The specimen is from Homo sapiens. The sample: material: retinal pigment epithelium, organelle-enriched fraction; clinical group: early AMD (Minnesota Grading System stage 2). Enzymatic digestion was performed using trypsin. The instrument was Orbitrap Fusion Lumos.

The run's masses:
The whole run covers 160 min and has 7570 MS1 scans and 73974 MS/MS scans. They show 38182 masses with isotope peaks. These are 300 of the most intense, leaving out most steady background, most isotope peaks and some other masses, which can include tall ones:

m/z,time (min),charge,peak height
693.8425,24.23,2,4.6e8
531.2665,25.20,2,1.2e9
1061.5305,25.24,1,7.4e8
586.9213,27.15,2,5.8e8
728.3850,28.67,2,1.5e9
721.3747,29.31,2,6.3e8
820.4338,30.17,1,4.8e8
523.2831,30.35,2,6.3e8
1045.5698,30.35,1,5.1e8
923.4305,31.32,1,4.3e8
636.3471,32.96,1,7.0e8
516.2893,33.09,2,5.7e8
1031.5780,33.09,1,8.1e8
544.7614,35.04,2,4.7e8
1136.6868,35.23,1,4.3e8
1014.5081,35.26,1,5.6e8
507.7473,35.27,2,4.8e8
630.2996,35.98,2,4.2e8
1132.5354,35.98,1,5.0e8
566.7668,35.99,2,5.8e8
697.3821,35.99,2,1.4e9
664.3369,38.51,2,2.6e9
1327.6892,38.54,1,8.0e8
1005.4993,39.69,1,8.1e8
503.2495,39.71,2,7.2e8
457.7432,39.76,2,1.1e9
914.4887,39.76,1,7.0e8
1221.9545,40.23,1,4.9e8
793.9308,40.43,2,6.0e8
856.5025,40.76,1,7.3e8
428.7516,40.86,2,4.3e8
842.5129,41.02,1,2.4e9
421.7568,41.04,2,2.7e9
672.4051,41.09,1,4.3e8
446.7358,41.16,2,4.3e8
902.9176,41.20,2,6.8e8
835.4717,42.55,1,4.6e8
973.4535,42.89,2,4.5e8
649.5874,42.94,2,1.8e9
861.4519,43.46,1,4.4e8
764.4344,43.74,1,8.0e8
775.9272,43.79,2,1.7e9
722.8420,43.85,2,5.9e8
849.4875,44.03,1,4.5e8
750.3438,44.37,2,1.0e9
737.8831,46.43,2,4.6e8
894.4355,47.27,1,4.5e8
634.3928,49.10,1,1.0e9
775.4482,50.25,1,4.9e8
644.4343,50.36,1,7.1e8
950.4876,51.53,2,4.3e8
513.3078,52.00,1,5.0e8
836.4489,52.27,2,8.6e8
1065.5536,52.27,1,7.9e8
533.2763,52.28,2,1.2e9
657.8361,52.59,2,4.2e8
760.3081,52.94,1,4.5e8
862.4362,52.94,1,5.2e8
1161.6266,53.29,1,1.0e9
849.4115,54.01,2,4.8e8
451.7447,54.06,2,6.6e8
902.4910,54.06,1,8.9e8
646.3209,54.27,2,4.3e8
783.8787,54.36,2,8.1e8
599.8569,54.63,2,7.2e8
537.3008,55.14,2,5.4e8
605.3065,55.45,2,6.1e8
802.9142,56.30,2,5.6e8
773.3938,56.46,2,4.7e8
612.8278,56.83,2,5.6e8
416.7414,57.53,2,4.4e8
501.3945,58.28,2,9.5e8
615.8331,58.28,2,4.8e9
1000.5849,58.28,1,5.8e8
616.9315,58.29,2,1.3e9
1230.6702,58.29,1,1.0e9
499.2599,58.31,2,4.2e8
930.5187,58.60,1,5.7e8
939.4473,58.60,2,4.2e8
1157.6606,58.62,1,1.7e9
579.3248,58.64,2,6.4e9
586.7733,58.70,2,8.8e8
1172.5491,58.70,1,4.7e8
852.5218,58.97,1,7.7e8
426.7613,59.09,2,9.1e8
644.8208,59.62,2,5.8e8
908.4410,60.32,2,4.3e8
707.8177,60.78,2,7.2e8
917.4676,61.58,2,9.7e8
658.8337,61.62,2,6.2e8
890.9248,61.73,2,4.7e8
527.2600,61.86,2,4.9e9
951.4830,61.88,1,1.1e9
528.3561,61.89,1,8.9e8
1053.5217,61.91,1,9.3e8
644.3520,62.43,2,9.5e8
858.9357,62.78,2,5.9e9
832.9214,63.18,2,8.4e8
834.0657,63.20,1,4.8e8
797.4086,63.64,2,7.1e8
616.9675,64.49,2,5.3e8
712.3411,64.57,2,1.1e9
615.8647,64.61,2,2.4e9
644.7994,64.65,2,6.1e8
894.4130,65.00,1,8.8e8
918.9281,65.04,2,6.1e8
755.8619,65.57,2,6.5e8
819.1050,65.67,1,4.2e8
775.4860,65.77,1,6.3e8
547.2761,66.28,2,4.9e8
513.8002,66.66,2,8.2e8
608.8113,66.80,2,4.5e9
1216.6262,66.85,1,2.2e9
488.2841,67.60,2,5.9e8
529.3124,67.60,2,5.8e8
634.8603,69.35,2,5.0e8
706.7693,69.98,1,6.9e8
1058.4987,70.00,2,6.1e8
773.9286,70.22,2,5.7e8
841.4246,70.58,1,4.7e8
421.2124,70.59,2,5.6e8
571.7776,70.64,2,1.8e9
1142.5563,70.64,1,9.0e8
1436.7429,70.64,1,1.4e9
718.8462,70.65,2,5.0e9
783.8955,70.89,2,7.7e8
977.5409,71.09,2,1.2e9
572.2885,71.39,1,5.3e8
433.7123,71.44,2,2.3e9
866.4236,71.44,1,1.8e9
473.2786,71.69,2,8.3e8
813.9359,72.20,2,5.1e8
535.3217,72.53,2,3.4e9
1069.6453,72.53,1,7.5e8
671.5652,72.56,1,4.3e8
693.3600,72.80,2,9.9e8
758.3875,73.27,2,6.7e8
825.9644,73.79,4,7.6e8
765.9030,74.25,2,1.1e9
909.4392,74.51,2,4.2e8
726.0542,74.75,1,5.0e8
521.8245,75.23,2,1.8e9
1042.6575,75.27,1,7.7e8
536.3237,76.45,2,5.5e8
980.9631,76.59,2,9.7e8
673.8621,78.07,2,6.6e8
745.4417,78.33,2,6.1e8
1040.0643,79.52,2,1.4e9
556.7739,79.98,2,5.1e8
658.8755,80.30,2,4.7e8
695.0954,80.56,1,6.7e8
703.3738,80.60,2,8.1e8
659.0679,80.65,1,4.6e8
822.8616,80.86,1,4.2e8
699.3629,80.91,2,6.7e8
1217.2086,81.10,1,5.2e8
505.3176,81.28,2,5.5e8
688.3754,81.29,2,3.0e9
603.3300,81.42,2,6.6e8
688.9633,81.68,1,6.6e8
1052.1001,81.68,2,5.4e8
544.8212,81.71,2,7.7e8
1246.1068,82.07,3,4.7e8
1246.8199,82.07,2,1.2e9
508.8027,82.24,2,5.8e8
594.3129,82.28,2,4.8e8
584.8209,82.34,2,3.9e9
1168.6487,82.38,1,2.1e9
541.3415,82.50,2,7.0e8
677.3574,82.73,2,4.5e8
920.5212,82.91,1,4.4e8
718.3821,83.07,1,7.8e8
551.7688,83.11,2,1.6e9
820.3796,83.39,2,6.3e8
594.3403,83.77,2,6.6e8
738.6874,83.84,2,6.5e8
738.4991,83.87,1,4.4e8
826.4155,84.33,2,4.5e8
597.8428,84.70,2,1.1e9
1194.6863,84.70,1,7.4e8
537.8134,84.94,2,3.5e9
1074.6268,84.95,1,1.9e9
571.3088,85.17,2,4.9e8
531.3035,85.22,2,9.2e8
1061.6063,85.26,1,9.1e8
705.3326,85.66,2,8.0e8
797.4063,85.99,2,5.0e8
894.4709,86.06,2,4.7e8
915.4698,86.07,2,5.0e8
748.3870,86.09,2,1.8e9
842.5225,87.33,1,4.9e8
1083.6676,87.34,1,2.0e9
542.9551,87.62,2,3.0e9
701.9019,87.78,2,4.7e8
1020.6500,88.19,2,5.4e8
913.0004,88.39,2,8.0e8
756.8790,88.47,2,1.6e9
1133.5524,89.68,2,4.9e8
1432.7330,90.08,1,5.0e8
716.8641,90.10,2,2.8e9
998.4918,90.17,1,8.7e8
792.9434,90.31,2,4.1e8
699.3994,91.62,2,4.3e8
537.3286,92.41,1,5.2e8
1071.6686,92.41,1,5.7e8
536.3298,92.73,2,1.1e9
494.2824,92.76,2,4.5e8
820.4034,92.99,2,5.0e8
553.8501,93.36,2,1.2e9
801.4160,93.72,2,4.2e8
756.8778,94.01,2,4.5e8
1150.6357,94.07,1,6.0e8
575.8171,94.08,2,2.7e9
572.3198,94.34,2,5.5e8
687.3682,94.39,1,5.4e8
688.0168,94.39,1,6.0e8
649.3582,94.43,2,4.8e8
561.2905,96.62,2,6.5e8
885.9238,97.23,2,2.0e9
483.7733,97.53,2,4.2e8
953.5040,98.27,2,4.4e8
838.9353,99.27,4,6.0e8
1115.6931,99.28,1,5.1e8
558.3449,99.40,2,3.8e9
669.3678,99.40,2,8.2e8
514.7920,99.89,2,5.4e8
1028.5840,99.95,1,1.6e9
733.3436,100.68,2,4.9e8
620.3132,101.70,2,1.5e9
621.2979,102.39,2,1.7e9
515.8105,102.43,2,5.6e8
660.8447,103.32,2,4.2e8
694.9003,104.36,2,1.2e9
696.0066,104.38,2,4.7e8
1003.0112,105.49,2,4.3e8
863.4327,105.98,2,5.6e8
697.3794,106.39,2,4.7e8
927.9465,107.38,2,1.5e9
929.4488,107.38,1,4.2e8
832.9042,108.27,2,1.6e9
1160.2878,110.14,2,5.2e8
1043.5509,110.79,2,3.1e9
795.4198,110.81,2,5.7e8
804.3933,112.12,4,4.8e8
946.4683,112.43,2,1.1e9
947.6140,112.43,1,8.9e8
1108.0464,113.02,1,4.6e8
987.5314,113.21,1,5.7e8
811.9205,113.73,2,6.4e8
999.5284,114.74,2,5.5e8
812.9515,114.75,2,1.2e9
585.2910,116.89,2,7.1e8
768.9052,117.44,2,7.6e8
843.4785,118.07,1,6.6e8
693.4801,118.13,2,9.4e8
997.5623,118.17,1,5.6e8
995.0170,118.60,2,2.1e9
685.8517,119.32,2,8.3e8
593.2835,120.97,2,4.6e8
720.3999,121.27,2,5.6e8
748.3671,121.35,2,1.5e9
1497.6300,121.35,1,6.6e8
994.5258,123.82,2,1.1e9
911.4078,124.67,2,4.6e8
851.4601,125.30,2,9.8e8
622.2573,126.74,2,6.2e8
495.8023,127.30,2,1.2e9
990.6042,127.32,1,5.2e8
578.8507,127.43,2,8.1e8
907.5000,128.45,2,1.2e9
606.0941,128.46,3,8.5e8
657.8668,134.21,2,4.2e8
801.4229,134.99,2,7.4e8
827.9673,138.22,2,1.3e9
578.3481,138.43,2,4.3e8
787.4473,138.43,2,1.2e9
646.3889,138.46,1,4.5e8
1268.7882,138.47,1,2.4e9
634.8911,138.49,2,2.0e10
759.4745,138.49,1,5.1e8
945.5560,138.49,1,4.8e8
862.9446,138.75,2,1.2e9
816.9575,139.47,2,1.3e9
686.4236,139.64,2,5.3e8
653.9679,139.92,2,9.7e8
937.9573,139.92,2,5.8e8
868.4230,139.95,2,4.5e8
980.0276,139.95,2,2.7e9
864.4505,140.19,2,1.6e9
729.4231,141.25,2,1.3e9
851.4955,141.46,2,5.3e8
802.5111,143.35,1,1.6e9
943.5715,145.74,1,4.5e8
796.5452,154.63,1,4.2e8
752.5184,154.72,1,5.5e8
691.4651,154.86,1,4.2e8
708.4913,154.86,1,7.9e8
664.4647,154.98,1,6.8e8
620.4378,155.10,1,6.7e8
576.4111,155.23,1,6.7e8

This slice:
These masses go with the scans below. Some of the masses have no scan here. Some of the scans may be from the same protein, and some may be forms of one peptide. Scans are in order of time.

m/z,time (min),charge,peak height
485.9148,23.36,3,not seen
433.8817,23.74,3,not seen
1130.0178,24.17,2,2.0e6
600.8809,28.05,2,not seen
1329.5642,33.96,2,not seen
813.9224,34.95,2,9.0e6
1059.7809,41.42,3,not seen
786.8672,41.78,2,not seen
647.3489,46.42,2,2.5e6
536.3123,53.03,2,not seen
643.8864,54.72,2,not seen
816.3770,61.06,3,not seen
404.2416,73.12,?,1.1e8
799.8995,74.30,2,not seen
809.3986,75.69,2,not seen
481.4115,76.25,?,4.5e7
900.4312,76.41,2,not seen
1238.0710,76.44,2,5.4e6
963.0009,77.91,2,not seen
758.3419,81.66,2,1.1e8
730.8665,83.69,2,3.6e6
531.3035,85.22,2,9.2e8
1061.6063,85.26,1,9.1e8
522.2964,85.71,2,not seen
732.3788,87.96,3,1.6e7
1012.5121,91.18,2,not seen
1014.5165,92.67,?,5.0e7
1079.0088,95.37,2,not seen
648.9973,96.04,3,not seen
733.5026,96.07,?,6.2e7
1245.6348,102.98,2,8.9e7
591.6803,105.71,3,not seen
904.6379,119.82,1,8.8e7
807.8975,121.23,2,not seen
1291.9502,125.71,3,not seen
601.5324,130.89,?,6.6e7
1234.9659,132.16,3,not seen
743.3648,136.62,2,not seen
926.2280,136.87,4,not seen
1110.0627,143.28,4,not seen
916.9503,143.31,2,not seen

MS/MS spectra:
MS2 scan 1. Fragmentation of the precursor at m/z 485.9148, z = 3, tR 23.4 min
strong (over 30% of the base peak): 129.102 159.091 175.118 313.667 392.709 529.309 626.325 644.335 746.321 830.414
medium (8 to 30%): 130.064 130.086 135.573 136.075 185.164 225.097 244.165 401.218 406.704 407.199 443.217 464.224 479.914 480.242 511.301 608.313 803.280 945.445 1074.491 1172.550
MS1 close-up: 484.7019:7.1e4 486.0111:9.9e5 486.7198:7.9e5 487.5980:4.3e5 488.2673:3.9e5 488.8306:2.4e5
Best candidate: RKPEDWDERPK
Match confidence: firm, 99%
Source protein: Calnexin (CANX, P27824)
Fragment assignments:
ion	m/z
y1-H2O	129.102
y1-NH3	130.086
imm. W	159.091
y2	244.165
b5++	313.667
b6++	406.704
y6-NH3++	407.199
b7++	464.224
precursor-H2O+++	479.914
precursor-NH3+++	480.242
b4	511.301
y4	529.309
b5-H2O	608.313
b5	626.325
y5	644.335
y6	830.414
y7	945.445
y8	1074.491

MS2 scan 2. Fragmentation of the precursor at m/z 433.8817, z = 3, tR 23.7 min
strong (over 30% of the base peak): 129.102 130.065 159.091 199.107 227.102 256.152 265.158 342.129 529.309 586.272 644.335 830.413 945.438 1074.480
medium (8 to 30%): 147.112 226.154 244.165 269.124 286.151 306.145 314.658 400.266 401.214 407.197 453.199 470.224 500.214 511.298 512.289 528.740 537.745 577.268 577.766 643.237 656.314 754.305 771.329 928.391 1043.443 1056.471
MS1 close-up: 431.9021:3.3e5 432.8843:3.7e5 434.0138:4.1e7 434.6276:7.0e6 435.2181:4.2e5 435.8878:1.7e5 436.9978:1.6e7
Relative to scan 1, the neutral mass is about 156.10 Da lighter. The peaks in common include scan 1's y2, y4, y5, y6, y7 and y8. Shifted by that mass: that scan's b5 to 470.224 (b4 here).
Best candidate: KPEDWDERPK
Match confidence: firm, 99%
Source protein: Calnexin (CANX, P27824)
Fragment assignments:
ion	m/z
y1-H2O	129.102
y1	147.112
imm. W	159.091
b2	226.154
b4-NH3++	227.102
y2	244.165
y4-H2O++	256.152
y4++	265.158
ER internal	286.151
PED internal	342.129
y3	400.266
y6-NH3++	407.197
b4-NH3	453.199
b4	470.224
y4-H2O	511.298
b8++	528.740
y4	529.309
y8++	537.745
b9++	577.268
b9++ isotope	577.766
y9++	586.272
PEDWD internal	643.237
y5	644.335
b6-NH3	754.305
b6	771.329
y6	830.413
y7	945.438
b8	1056.471
y8	1074.480

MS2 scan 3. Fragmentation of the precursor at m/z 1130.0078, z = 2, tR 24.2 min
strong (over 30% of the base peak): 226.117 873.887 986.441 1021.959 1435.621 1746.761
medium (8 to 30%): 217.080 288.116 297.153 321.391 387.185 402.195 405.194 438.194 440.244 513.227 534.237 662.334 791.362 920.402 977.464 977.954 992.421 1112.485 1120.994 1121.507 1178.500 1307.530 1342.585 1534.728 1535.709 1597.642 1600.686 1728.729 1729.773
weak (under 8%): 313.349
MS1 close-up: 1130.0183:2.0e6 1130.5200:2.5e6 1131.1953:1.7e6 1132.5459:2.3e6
Best candidate: TDAPQPDVKEEEEEKEEEK
Match confidence: firm, 99%
Source protein: Calnexin (CANX, P27824)
Fragment assignments:
ion	m/z
b2	217.080
PQ internal	226.117
b3	288.116
APQ internal	297.153
y3-H2O	387.185
y3	405.194
PQPD internal	438.194
PDVK internal	440.244
b5	513.227
y4	534.237
y5	662.334
y6	791.362
y14++	873.887
y7	920.402
y16++	986.441
b17++	992.421
y17++	1021.959
precursor-H2O++	1120.994
y9	1178.500
y10	1307.530
y11	1435.621
b14	1597.642
y14-H2O	1728.729
y14-NH3	1729.773
y14	1746.761

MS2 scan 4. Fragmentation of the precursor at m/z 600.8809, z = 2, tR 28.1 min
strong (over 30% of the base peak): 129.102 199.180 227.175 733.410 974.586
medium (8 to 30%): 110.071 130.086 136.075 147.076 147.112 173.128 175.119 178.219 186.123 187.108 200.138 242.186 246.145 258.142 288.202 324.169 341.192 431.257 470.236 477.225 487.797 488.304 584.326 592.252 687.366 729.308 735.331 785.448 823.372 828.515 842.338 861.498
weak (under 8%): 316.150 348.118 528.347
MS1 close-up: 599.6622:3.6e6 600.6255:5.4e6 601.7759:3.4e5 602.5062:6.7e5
Best candidate: LILKPRPHVQ
Match confidence: firm, 99%
Source protein: Nuclear envelope phosphatase-regulatory subunit 1 (CNEP1R1, Q8N9A8)
Fragment assignments:
ion	m/z
imm. H	110.071
y1	147.076
a2	199.180
b2	227.175
LK internal	242.186
y2	246.145
y7++	431.257
y8++	487.797
y6	733.410
y7	861.498
y8	974.586

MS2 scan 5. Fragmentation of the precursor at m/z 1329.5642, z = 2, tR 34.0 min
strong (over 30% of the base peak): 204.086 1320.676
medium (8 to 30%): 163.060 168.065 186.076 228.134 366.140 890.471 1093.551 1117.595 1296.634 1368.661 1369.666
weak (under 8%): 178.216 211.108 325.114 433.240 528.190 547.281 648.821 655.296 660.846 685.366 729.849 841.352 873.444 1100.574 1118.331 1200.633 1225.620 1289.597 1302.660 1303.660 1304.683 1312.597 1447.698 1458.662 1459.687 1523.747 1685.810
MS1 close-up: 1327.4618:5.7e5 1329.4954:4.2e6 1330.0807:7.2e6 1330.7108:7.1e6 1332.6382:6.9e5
Best candidate: VQPFN[Glycan:HexNAc2Hex7]VTQGK
Match confidence: good, 90%
Source protein: Lysosome-associated membrane glycoprotein 2 (LAMP2, P13473)
Fragment assignments:
ion	m/z
HexNAc-2H2O oxonium	168.065
HexNAc-H2O oxonium	186.076
HexNAc oxonium	204.086
b2-NH3	211.108
b2	228.134
HexHexNAc oxonium	366.140
y4	433.240
Hex2HexNAc oxonium	528.190
Y1++	660.846
b6	685.366
y8-NH3	873.444
y8	890.471
Y0	1117.595
Y1	1320.676
Y2	1523.747
Y3	1685.810

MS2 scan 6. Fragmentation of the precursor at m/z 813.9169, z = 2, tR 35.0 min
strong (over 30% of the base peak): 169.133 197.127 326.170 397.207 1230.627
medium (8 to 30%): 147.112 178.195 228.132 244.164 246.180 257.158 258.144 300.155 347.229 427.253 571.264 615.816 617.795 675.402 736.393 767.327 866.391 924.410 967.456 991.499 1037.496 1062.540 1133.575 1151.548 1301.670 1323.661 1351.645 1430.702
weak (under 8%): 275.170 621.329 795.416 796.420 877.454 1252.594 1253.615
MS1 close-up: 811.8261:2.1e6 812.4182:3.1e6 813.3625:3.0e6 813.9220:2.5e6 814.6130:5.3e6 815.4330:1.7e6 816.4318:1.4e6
Best candidate: PVEAPAANSDQTVTVK
Match confidence: good, 90%
Fragment assignments:
ion	m/z
y1	147.112
a2	169.133
b2	197.127
y2	246.180
VEA internal	300.155
b3	326.170
y3	347.229
b4	397.207
y12++	615.816
y6	675.402
y8	877.454
y9	991.499
y10	1062.540
y11	1133.575
y12	1230.627
y13	1301.670
y14	1430.702

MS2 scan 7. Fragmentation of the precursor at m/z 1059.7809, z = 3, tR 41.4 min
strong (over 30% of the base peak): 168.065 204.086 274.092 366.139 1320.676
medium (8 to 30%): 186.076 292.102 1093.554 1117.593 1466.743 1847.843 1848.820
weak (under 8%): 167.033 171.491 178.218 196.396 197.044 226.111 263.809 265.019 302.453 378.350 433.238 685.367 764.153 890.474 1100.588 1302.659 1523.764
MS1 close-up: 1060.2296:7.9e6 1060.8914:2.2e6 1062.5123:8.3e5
Best candidate: VQPFN[Glycan:HexNAc4Hex5Fuc1NeuAc1]VTQGK
Match confidence: good, 90%
Source protein: Lysosome-associated membrane glycoprotein 2 (LAMP2, P13473)
Fragment assignments:
ion	m/z
HexNAc-2H2O oxonium	168.065
HexNAc-H2O oxonium	186.076
HexNAc oxonium	204.086
NeuAc-H2O oxonium	274.092
NeuAc oxonium	292.102
HexHexNAc oxonium	366.139
y4	433.238
b6	685.367
y8	890.474
Y0	1117.593
Y1	1320.676
Y1+Fuc	1466.743
Y2	1523.764
Y4	1847.843

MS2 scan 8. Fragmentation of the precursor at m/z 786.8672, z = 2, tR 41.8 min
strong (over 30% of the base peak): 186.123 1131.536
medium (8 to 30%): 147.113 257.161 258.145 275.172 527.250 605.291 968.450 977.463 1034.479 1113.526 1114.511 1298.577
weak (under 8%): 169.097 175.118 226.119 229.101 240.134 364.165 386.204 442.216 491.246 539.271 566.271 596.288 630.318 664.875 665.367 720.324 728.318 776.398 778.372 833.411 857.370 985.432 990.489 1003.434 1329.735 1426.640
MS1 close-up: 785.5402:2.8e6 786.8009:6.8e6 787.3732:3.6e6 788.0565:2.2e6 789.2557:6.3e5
Best candidate: C[Pyro-carbamidomethyl]IGKPGGSLDNSEQK
Match confidence: fair, 70%
Source protein: Mitochondrial import inner membrane translocase subunit Tim13 (TIMM13, Q9Y5L4), if the peptide is right
Fragment assignments:
ion	m/z
y1	147.113
GK internal	186.123
a2	229.101
y2-H2O	257.161
y2-NH3	258.145
y2	275.172
y3-H2O	386.204
b4	442.216
y4	491.246
PGGSLD internal	527.250
b5	539.271
y11++	566.271
b6	596.288
y5	605.291
y12++	630.318
y6	720.324
precursor-NH3++	778.372
y7	833.411
b10	968.450
y9	977.463
y10	1034.479
y11-H2O	1113.526
y11-NH3	1114.511
y11	1131.536
b13	1298.577
b14	1426.640

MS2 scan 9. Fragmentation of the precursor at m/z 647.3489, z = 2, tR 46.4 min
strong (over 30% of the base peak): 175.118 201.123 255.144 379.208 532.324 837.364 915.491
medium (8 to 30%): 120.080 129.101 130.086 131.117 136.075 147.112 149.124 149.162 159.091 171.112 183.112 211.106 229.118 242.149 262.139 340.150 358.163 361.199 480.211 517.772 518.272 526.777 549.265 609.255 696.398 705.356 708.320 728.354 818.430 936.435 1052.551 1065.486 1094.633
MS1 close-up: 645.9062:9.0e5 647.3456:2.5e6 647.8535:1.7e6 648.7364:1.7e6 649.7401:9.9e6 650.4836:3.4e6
Best candidate: LQHPLGVTWDK
Match confidence: firm, 99%
Source protein: NHL repeat-containing protein 2 (NHLRC2, Q8NBF2)
Fragment assignments:
ion	m/z
y1-H2O	129.101
y1-NH3	130.086
y1	147.112
imm. W	159.091
b2	242.149
y2	262.139
b3-H2O	361.199
b3	379.208
y9-H2O++	517.772
y9-H2O++ isotope	518.272
y9++	526.777
y4	549.265
y6	705.356
y8	915.491
y9	1052.551
Probably co-isolated: EVEVEVESMDK/2 at m/z 647.30, with b2 229.118, y4 480.211, y5 609.255, y6 708.320, y7 837.364, y8 936.435

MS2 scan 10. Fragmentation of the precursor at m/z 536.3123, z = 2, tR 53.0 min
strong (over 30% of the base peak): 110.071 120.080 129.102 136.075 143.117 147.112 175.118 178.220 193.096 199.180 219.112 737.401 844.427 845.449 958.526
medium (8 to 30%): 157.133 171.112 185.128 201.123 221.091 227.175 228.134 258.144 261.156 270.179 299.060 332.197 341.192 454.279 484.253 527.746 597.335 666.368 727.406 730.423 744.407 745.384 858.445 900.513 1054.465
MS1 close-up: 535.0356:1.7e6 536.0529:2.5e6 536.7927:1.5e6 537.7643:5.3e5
Best candidate: IIDYILHGK
Match confidence: firm, 99%
Source protein: Cone cGMP-specific 3',5'-cyclic phosphodiesterase subunit alpha' (PDE6C, P51160)
Fragment assignments:
ion	m/z
imm. H	110.071
y1-H2O	129.102
imm. Y	136.075
y1	147.112
a2	199.180
b2	227.175
y3	341.192
y4	454.279
y6	730.423
y7	845.449
y8	958.526

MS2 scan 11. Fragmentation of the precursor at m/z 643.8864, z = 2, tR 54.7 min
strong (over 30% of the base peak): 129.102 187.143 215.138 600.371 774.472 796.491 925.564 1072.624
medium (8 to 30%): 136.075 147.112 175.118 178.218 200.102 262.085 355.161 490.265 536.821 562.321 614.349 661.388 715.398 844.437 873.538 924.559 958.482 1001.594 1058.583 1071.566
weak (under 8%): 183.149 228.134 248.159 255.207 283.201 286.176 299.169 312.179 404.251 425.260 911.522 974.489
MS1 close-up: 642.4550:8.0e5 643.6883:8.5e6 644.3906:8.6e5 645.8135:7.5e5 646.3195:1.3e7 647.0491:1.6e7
Best candidate: TIAQVLVHLHR
Match confidence: firm, 99%
Source protein: Gamma-soluble NSF attachment protein (NAPG, Q99747)
Fragment assignments:
ion	m/z
y1	175.118
a2	187.143
AQ internal	200.102
b2	215.138
QV internal	228.134
b3	286.176
AQV internal	299.169
y2	312.179
y3	425.260
y9++	536.821
y4	562.321
y5	661.388
y6	774.472
y7	873.538
y8	1001.594
Probably co-isolated: TLLNETPEQIK/2 at m/z 643.35, with y1 147.112, y5 614.349, y6 715.398, y7 844.437, y8 958.482, y9 1071.566

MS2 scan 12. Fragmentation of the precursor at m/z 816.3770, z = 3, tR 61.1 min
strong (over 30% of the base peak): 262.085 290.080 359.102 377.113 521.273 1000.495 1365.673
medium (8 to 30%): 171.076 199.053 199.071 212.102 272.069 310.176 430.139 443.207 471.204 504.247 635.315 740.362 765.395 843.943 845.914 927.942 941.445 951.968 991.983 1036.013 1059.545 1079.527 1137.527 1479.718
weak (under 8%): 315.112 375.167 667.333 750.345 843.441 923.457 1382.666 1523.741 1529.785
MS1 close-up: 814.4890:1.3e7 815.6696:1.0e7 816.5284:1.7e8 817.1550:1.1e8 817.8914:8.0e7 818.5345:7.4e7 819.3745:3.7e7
Best candidate: C[Carbamidomethyl]ESAPGC[Carbamidomethyl]GVWQRPVIDNPNYK
Match confidence: firm, 99%
Source protein: Calnexin (CANX, P27824)
Fragment assignments:
ion	m/z
NP internal	212.102
a2	262.085
b2-H2O	272.069
b2	290.080
y2	310.176
PGC[Carbamidomethyl] internal	315.112
b3-H2O	359.102
PNY internal	375.167
b3	377.113
b4-H2O	430.139
PGC[Carbamidomethyl]GV internal	471.204
y4-NH3	504.247
y4	521.273
y5	635.315
y6	750.345
y12++	765.395
y14++	843.441
y14++ isotope	843.943
y15++	923.457
y16++	951.968
y17-NH3++	991.983
y17++	1000.495
y18++	1036.013
y9	1059.545
y19++	1079.527
y12	1529.785

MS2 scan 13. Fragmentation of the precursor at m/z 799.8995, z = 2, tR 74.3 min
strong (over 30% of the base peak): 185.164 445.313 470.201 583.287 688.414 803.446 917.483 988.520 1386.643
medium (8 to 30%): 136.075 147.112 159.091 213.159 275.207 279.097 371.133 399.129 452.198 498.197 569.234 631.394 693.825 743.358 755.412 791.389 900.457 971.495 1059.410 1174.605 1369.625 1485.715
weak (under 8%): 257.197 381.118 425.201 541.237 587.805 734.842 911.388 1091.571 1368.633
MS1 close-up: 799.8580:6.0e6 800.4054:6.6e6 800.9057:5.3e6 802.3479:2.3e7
Best candidate: IVD[Dehydrated]DWANDGWGLKK
Match confidence: tentative, 45%
Other contenders: IVDD[Dehydrated]WANDGWGLKK (tentative, 45%)
Source protein: Calnexin (CANX, P27824)
Fragment assignments for the first candidate:
ion	m/z
y1	147.112
imm. W	159.091
a2	185.164
b2	213.159
y2-H2O	257.197
y2	275.207
D[Dehydrated]DW internal	399.129
b4	425.201
y4	445.313
VD[Dehydrated]DW internal	498.197
y10++	587.805
y5	631.394
y6	688.414
y12++	693.825
y13-NH3++	734.842
y13++	743.358
precursor-NH3++	791.389
y7	803.446
y8-NH3	900.457
b8	911.388
y8	917.483
y9-NH3	971.495
y9	988.520
y10	1174.605
y12-H2O	1368.633
y12-NH3	1369.625
y12	1386.643
y13	1485.715

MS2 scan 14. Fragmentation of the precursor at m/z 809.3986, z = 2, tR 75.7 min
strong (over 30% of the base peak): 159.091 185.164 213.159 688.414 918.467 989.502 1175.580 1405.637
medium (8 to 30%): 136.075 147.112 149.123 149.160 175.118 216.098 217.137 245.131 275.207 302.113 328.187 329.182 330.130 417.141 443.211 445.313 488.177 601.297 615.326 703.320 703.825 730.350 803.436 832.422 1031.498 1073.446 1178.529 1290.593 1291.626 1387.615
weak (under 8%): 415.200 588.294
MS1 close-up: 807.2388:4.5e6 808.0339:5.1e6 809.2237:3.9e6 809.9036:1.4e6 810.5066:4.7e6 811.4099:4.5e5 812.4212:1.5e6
Best candidate: IVDDWAN[Deamidated]DGWGLKK
Match confidence: firm, 99%
Source protein: Calnexin (CANX, P27824)
Fragment assignments:
ion	m/z
y1	147.112
imm. W	159.091
a2	185.164
b2	213.159
y2	275.207
DW internal	302.113
b3	328.187
VDD internal	330.130
DDW internal	417.141
b4	443.211
y4	445.313
DDWA internal	488.177
y10++	588.294
y6	688.414
y12++	703.320
y12++ isotope	703.825
y7	803.436
y8	918.467
y9	989.502
y10	1175.580
y11	1290.593
y12-H2O	1387.615
y12	1405.637

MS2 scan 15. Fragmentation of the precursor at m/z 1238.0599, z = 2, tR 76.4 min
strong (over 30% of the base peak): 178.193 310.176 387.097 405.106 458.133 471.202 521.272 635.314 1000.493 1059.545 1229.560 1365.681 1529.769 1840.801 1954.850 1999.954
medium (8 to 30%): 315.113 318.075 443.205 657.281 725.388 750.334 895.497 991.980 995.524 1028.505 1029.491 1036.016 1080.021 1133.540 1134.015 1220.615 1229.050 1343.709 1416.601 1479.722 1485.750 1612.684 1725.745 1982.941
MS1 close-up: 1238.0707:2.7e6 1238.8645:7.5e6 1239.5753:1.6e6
Against scan 12, the neutral mass is about 28.00 Da heavier. Recurring here: that scan's y2, y4, y5, y6, y9, y12, y17++ and y18++. Shifted by that mass: that scan's b2 to 318.075, b3 to 405.106.
Best candidate: [Formyl]-C[Carbamidomethyl]ESAPGC[Carbamidomethyl]GVWQRPVIDNPNYK
Match confidence: good, 90%
Source protein: Calnexin (CANX, P27824)
Fragment assignments:
ion	m/z
y2	310.176
PGC[Carbamidomethyl] internal	315.113
b2	318.075
b3-H2O	387.097
b3	405.106
b4-H2O	458.133
PGC[Carbamidomethyl]GV internal	471.202
y4	521.272
y5	635.314
PGC[Carbamidomethyl]GVW internal	657.281
y6	750.334
y17-NH3++	991.980
y17++	1000.493
y18++	1036.016
y9	1059.545
precursor-H2O++	1229.050
precursor-NH3++	1229.560
y11	1343.709
y12	1529.769
b14	1612.684
b16	1840.801
b17	1954.850
y17-NH3	1982.941
y17	1999.954

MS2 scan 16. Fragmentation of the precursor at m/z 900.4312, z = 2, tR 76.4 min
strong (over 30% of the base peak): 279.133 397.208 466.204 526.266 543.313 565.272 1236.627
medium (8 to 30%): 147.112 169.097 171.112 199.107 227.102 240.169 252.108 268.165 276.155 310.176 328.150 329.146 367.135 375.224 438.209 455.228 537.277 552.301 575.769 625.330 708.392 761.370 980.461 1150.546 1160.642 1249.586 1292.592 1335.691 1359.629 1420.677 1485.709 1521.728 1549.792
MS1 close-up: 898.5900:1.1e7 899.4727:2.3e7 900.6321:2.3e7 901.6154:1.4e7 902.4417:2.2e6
Best candidate: none found

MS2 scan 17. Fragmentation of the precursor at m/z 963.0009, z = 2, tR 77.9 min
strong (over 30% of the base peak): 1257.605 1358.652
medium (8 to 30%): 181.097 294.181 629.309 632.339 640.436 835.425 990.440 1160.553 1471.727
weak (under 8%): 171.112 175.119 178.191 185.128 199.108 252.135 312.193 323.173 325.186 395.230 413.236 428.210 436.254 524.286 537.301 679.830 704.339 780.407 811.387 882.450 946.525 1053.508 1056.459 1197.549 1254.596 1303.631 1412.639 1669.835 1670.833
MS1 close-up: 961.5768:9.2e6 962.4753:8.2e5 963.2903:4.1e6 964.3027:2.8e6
Best candidate: IAAPTITPGLNEDESLQR
Match confidence: firm, 99%
Source protein: Peripheral plasma membrane protein CASK (CASK, O14936)
Fragment assignments:
ion	m/z
GL internal	171.112
y1	175.119
PT-H2O internal	181.097
b2	185.128
PT internal	199.108
PTI-H2O internal	294.181
PTI internal	312.193
PTIT internal	413.236
b5-H2O	436.254
y11++	629.309
y5	632.339
y12++	679.830
y15++	835.425
y8	990.440
y10	1160.553
y11	1257.605
y12	1358.652
y13	1471.727
y15	1669.835
y15 isotope	1670.833

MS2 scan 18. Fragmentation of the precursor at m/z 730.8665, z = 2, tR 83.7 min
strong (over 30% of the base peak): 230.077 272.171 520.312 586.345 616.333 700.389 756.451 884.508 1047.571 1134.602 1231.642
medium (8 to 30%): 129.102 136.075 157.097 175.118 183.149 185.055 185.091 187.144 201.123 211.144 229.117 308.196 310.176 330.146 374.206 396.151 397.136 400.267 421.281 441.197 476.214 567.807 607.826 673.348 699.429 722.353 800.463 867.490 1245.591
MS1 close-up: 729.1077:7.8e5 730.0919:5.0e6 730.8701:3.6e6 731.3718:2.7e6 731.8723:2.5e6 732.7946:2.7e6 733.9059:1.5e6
Best candidate: DNPSYQGIWKPR
Match confidence: firm, 99%
Source protein: Calnexin (CANX, P27824)
Fragment assignments:
ion	m/z
imm. Y	136.075
PS-CO internal	157.097
y1	175.118
PS internal	185.091
b2	230.077
y2	272.171
b4-H2O	396.151
b4-NH3	397.136
y3	400.267
PSYQ internal	476.214
y9++	567.807
y4	586.345
y10++	616.333
y11++	673.348
y5	699.429
precursor-NH3++	722.353
y6	756.451
y7	884.508
y8	1047.571
y9	1134.602

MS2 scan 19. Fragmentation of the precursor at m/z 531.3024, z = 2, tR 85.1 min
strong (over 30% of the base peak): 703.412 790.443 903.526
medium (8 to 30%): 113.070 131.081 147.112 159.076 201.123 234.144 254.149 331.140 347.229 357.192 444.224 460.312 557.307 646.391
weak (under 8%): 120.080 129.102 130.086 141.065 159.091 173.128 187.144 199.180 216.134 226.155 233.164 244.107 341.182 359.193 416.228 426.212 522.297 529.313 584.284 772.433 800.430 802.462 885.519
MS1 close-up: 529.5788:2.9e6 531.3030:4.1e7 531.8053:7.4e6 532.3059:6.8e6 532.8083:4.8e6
Best candidate: GTLSGWILSK
Match confidence: firm, 99%
Source protein: Calnexin (CANX, P27824)
Fragment assignments:
ion	m/z
y1-H2O	129.102
y1-NH3	130.086
a2	131.081
b2-H2O	141.065
y1	147.112
b2	159.076
imm. W	159.091
LS-CO internal	173.128
LS internal	201.123
y2-H2O	216.134
y2	234.144
GW internal	244.107
b3-H2O	254.149
SGW internal	331.140
b4-H2O	341.182
y3	347.229
GWI internal	357.192
b4	359.193
LSGW internal	444.224
y4	460.312
precursor-H2O++	522.297
b6-H2O	584.284
y5	646.391
y6	703.412
y7-H2O	772.433
y7	790.443
y8-H2O	885.519
y8	903.526

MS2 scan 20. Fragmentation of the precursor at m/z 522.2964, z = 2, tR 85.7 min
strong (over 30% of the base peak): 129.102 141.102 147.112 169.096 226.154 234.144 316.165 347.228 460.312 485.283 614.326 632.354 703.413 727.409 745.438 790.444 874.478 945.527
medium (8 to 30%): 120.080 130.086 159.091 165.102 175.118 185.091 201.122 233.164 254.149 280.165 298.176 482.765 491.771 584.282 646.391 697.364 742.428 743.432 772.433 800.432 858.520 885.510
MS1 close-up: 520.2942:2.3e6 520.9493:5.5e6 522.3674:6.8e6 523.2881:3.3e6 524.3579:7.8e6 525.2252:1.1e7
Compared with scan 19, this peptide measures about 18.01 Da lighter. Shared peaks include scan 19's y1, y2, y3, y4, y5, y6 and y7.
Best candidate: GT[Dehydrated]LSGWILSK
Match confidence: fair, 65%
Other contenders: GTLS[Dehydrated]GWILSK (speculative, 15%)
Source protein: Calnexin (CANX, P27824)
Fragment assignments for the first candidate:
ion	m/z
y1-H2O	129.102
y1-NH3	130.086
y1	147.112
imm. W	159.091
a3	226.154
y2	234.144
b3	254.149
y3	347.228
y4	460.312
b6	584.282
y5	646.391
b7	697.364
y6	703.413
y7-H2O	772.433
y7	790.444
y8-H2O	885.510

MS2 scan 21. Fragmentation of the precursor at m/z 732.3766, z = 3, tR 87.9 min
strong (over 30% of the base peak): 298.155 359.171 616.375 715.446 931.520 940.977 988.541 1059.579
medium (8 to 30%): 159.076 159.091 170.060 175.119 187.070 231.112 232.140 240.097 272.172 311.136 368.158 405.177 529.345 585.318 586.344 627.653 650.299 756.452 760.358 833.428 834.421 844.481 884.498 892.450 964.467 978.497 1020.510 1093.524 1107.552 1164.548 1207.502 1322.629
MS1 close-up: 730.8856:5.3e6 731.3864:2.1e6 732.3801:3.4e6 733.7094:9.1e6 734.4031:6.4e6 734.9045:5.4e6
Best candidate: WKPPMID[Dehydrated]NPSYQGIWKPR
Match confidence: speculative, 35%
Source protein: Calnexin (CANX, P27824), if the peptide is right
Fragment assignments:
ion	m/z
imm. W	159.091
y1	175.119
y2	272.172
b2-NH3	298.155
y4	586.344
y16+++	627.653
PPMID[Dehydrated]N internal	650.299
y6	756.452
y15++	892.450
y16++	940.977
b8	964.467

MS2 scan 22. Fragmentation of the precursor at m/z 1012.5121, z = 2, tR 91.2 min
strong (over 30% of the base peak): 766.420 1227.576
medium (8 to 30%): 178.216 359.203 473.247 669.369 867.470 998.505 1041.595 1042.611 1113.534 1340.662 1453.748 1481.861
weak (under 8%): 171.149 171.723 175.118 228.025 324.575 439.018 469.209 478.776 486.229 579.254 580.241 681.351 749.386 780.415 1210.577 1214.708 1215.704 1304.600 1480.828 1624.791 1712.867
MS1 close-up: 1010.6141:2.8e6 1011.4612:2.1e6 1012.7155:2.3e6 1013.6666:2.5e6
Best candidate: VVNSGNLLNDMTPPVNPSR
Match confidence: firm, 99%
Source protein: Calnexin (CANX, P27824)
Fragment assignments:
ion	m/z
a2	171.149
y1	175.118
y3	359.203
y4	473.247
y6	669.369
y7-NH3	749.386
y7	766.420
b8-NH3	780.415
y8	867.470
y9	998.505
y10	1113.534
y11	1227.576
y12	1340.662
y13	1453.748
y15	1624.791

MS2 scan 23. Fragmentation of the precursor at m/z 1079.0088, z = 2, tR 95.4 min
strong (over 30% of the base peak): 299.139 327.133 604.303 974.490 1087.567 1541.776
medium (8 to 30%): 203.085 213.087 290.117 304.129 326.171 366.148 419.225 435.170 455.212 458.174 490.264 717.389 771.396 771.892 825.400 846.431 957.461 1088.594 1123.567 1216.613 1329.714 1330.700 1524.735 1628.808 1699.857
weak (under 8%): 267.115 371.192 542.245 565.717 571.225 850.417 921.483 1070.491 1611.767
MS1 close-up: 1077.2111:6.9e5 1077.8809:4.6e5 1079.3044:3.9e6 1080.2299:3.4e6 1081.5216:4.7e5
Best candidate: YYMASPDLEIQEINAANSK
Match confidence: firm, 99%
Source protein: [Pyruvate dehydrogenase (acetyl-transferring)] kinase isozyme 2, mitochondrial (PDK2, Q15119)
Fragment assignments:
ion	m/z
MA internal	203.085
PD internal	213.087
MAS internal	290.117
a2	299.139
PDL internal	326.171
b2	327.133
YMA internal	366.148
EIQ internal	371.192
y4	419.225
PDLE internal	455.212
b3	458.174
y5	490.264
y6	604.303
y7	717.389
y14++	771.396
y14++ isotope	771.892
y8	846.431
y16++	850.417
y9-NH3	957.461
y9	974.490
precursor-NH3++	1070.491
y10	1087.567
y11	1216.613
y12	1329.714
y14-NH3	1524.735
y14	1541.776
y15-NH3	1611.767
y15	1628.808
y16	1699.857

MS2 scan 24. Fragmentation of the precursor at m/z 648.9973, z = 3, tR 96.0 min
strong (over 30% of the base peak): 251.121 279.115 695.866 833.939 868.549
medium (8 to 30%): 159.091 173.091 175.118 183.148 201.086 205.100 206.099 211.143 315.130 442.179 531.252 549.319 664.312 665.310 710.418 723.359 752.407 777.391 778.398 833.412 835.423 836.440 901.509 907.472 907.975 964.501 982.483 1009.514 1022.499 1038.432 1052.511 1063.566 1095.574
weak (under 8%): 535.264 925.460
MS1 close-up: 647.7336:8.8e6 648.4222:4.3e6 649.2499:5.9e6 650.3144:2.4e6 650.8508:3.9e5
Best candidate: MFYIPQRPYMSVGSLR
Match confidence: good, 90%
Source protein: ATP-binding cassette sub-family D member 1 (ABCD1, P33897)
Fragment assignments:
ion	m/z
y1	175.118
IP-CO internal	183.148
IP internal	211.143
a2	251.121
b2	279.115
b3	442.179
b10++	664.312
y12++	695.866
y13++	752.407
y14++	833.939
y15++	907.472
y15++ isotope	907.975
y9	1009.514

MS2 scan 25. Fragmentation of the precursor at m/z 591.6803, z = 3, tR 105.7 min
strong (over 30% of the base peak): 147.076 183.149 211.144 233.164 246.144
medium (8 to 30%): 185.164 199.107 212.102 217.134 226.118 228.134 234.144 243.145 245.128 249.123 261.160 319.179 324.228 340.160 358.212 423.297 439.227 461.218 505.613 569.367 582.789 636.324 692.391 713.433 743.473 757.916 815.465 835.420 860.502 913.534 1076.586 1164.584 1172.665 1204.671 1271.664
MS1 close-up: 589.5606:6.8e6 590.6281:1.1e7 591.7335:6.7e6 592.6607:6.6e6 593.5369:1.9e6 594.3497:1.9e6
Best candidate: LNKPFLFDTKPLIVQ
Match confidence: firm, 99%
Source protein: Calnexin (CANX, P27824)
Fragment assignments:
ion	m/z
y1	147.076
b2	228.134
y2	246.144
PLI internal	324.228
PFL internal	358.212
PLIV internal	423.297
y5	569.367
b6	713.433
b7	860.502
y8	913.534
b9	1076.586
b10	1204.671

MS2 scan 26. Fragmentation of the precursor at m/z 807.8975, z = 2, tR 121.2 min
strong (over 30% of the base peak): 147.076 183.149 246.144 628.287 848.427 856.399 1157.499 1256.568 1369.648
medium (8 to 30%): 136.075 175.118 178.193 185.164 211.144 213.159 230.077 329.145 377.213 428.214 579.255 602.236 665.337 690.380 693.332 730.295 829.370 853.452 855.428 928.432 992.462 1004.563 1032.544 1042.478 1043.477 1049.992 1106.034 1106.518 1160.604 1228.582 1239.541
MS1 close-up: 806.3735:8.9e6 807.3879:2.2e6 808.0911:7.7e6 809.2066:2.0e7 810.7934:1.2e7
Best candidate: NDVVQHYWDVLVQ
Match confidence: firm, 99%
Source protein: Lysosome-associated membrane glycoprotein 2 (LAMP2, P13473)
Fragment assignments:
ion	m/z
imm. Y	136.075
y1	147.076
VL-CO internal	185.164
VL internal	213.159
b2	230.077
y2	246.144
b3	329.145
b4	428.214
b9++	579.255
HYWD internal	602.236
a6	665.337
b6	693.332
b7	856.399
b8	1042.478
b8 isotope	1043.477
b9	1157.499
b10-NH3	1239.541
b10	1256.568
b11	1369.648

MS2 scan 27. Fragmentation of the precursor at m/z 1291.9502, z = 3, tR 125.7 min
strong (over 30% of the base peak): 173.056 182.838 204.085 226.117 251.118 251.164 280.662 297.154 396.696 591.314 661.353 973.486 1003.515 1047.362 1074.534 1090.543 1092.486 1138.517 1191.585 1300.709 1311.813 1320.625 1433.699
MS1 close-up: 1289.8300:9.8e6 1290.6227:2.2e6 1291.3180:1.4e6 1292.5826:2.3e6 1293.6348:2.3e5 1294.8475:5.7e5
Best candidate: GKEYIPADTVLLSSSEPQAMC[Carbamidomethyl]YIETSNLDGETNLK
Match confidence: good, 90%
Source protein: a variant or close relative of Phospholipid-transporting ATPase IA (ATP8A1, Q9Y2Q0)
Fragment assignments:
ion	m/z
DG internal	173.056
PQ internal	226.117
b3-H2O	297.154
b5	591.314
y6	661.353
y9	1003.515
b10	1074.534
y10	1090.543
y19++	1092.486
y11	1191.585
b12	1300.709
y12	1320.625
y13	1433.699

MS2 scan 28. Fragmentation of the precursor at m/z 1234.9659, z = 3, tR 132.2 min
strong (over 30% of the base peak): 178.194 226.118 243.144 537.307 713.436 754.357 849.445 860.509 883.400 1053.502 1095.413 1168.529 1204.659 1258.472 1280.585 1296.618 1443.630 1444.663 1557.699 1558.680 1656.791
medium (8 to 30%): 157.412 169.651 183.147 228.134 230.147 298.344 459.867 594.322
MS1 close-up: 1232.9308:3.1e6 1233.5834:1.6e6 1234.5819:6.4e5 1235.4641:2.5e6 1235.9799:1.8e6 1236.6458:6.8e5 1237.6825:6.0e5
Compared with scan 25, the neutral mass is about 1929.86 Da heavier. The peaks in common include scan 25's b2, b6, b7 and b10.
Best candidate: LNKPFLFDTKPLIVQYEVNFQN[Deamidated]GIEC[Carbamidomethyl]GGAYVK
Match confidence: good, 90%
Source protein: Calnexin (CANX, P27824)
Fragment assignments:
ion	m/z
b2	228.134
NK internal	243.144
y5	537.307
y6	594.322
b6	713.436
y7	754.357
b7	860.509
y8	883.400
y10	1053.502
y11	1168.529
b10	1204.659
y13	1443.630
y14	1557.699
y15	1656.791

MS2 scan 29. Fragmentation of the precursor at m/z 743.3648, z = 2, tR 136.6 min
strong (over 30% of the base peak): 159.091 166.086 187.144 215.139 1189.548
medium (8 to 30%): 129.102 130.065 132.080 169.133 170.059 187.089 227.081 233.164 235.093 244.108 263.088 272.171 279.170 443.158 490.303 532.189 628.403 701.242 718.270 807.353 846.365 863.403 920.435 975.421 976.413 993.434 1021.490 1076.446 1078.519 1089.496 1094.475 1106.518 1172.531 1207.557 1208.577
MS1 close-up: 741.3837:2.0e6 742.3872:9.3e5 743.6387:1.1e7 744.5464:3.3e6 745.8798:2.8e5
Best candidate: WGTDEEKFITIF
Match confidence: firm, 99%
Source protein: Annexin A5 (ANXA5, P08758)
Fragment assignments:
ion	m/z
imm. W	159.091
y1	166.086
IT-CO internal	187.144
IT internal	215.139
b2	244.108
y2	279.170
KFIT internal	490.303
b6	718.270
b7	846.365
b8-H2O	975.421
b8-NH3	976.413
b8	993.434
a9	1078.519
b9-NH3	1089.496
b9	1106.518
b10-H2O	1189.548
b10	1207.557

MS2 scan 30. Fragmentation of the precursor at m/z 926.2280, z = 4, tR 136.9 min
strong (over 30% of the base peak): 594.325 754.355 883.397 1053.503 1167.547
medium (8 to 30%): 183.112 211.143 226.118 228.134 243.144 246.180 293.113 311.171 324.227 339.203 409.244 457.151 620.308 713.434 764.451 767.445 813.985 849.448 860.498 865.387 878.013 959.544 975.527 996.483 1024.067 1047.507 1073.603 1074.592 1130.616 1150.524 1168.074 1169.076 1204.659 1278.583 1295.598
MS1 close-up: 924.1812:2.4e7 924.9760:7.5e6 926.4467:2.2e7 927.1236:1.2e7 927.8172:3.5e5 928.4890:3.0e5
Against scan 28, this peptide measures about 0.99 Da lighter. Shared peaks include scan 28's b2, b6, b7, b10, y6, y7, y8 and y10. Shifted by that mass: that scan's y11 to 1167.547.
Best candidate: LNKPFLFDTKPLIVQYEVNFQNGIEC[Carbamidomethyl]GGAYVK
Match confidence: firm, 99%
Source protein: Calnexin (CANX, P27824)
Fragment assignments:
ion	m/z
PL internal	211.143
b2	228.134
NK internal	243.144
y2	246.180
YE internal	293.113
PLI internal	324.227
b3-NH3	339.203
y3	409.244
y6	594.325
PFLFD internal	620.308
b6	713.434
y7	754.355
b13++	764.451
b14++	813.985
b7	860.498
y8-H2O	865.387
b15++	878.013
y8	883.397
b16++	959.544
b8	975.527
y9	996.483
b17++	1024.067
y10	1053.503
b18++	1073.603
b19++	1130.616
y11-NH3	1150.524
y11	1167.547
b10	1204.659
y12-NH3	1278.583
y12	1295.598

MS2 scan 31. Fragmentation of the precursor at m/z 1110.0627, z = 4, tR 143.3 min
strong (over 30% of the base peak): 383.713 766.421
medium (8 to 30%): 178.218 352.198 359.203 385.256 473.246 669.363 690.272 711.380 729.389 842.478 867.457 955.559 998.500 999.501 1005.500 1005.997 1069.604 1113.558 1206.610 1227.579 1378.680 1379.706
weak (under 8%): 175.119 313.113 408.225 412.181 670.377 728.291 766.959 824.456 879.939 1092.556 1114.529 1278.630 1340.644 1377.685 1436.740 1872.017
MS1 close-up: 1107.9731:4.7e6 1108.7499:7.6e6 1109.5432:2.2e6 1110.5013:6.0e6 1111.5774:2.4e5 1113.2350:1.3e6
Compared with scan 22, this peptide measures about 2413.21 Da heavier. Shared peaks include scan 22's y1, y3, y4, y6, y7, y9 and y11.
Best candidate: THLYTLILNPDNSFEILVDQSVVNSGNLLNDMTPPVNPSR
Match confidence: good, 90%
Source protein: Calnexin (CANX, P27824)
Fragment assignments:
ion	m/z
y1	175.119
b3	352.198
y3	359.203
y7++	383.713
PPVN internal	408.225
y4	473.246
y6	669.363
PDNSFE internal	690.272
b6-H2O	711.380
b6	729.389
y7	766.421
b7	842.478
b15++	879.939
b8	955.559
y9	998.500
y9 isotope	999.501
b9	1069.604
y11	1227.579

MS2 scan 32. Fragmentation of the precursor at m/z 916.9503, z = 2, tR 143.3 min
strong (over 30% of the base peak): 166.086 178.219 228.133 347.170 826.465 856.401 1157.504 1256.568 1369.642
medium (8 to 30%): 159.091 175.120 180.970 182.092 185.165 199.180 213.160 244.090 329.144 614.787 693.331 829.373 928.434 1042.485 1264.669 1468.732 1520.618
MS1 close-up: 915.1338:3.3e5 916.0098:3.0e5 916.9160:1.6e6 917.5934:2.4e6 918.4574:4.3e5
Compared with scan 26, this peptide measures about 218.11 Da heavier. Recurring here: that scan's b3, b6, b7, b8, b9, b10 and b11.
Best candidate: NDVVQHYWDVLVQAF
Match confidence: firm, 99%
Source protein: Lysosome-associated membrane glycoprotein 2 (LAMP2, P13473)
Fragment assignments:
ion	m/z
imm. W	159.091
y1	166.086
VL-CO internal	185.165
VL internal	213.160
VQ internal	228.133
b3	329.144
y3-H2O	347.170
b6	693.331
b7	856.401
b8	1042.485
b9	1157.504
b10	1256.568
b11	1369.642
b12	1468.732

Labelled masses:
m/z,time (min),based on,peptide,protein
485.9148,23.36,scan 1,RKPEDWDERPK,CANX
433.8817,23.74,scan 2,KPEDWDERPK,CANX
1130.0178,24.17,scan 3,TDAPQPDVKEEEEEKEEEK,CANX
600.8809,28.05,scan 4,LILKPRPHVQ,CNEP1R1
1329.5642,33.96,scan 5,VQPFN[Glycan:HexNAc2Hex7]VTQGK,LAMP2
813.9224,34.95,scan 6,PVEAPAANSDQTVTVK,-
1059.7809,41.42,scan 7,VQPFN[Glycan:HexNAc4Hex5Fuc1NeuAc1]VTQGK,LAMP2
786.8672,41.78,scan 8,C[Pyro-carbamidomethyl]IGKPGGSLDNSEQK (uncertain),"TIMM13, if the peptide is right"
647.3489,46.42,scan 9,LQHPLGVTWDK,NHLRC2
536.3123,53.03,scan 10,IIDYILHGK,PDE6C
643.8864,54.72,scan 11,TIAQVLVHLHR,NAPG
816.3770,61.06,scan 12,C[Carbamidomethyl]ESAPGC[Carbamidomethyl]GVWQRPVIDNPNYK,CANX
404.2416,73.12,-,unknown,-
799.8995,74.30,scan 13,IVD[Dehydrated]DWANDGWGLKK (site uncertain),CANX
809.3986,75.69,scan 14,IVDDWAN[Deamidated]DGWGLKK,CANX
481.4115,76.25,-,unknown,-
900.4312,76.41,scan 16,unknown,-
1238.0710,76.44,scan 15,[Formyl]-C[Carbamidomethyl]ESAPGC[Carbamidomethyl]GVWQRPVIDNPNYK,CANX
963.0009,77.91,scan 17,IAAPTITPGLNEDESLQR,CASK
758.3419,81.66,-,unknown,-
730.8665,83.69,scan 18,DNPSYQGIWKPR,CANX
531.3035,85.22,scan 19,GTLSGWILSK,CANX
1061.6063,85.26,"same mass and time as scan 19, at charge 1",GTLSGWILSK,CANX
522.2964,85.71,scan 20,GT[Dehydrated]LSGWILSK (site uncertain),CANX
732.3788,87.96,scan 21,WKPPMID[Dehydrated]NPSYQGIWKPR (only a guess),"CANX, if the peptide is right"
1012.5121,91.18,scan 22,VVNSGNLLNDMTPPVNPSR,CANX
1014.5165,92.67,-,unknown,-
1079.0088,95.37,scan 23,YYMASPDLEIQEINAANSK,PDK2
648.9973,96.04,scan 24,MFYIPQRPYMSVGSLR,ABCD1
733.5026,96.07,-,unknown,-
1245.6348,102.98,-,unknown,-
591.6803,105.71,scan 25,LNKPFLFDTKPLIVQ,CANX
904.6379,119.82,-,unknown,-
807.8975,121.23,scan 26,NDVVQHYWDVLVQ,LAMP2
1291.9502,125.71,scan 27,GKEYIPADTVLLSSSEPQAMC[Carbamidomethyl]YIETSNLDGETNLK,a variant or close relative of ATP8A1
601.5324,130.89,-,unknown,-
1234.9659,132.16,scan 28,LNKPFLFDTKPLIVQYEVNFQN[Deamidated]GIEC[Carbamidomethyl]GGAYVK,CANX
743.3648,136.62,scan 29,WGTDEEKFITIF,ANXA5
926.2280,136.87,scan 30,LNKPFLFDTKPLIVQYEVNFQNGIEC[Carbamidomethyl]GGAYVK,CANX
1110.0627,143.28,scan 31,THLYTLILNPDNSFEILVDQSVVNSGNLLNDMTPPVNPSR,CANX
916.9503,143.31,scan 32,NDVVQHYWDVLVQAF,LAMP2

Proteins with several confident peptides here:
- Scans 1, 2, 3, 12, 13, 14, 15, 18, 19, 20, 22, 25, 28, 30 and 31: 11 peptides of Calnexin (CANX, P27824). These scans cover residues 78-87, 135-166, 235-274, 282-292, 360-380, 389-400, 446-459 and 517-535 of its 592 residues. Scan 21 may belong here too.
- Scans 5, 7, 26 and 32: 3 peptides of Lysosome-associated membrane glycoprotein 2 (LAMP2, P13473). These scans cover residues 162-176 and 352-361 of its 410 residues.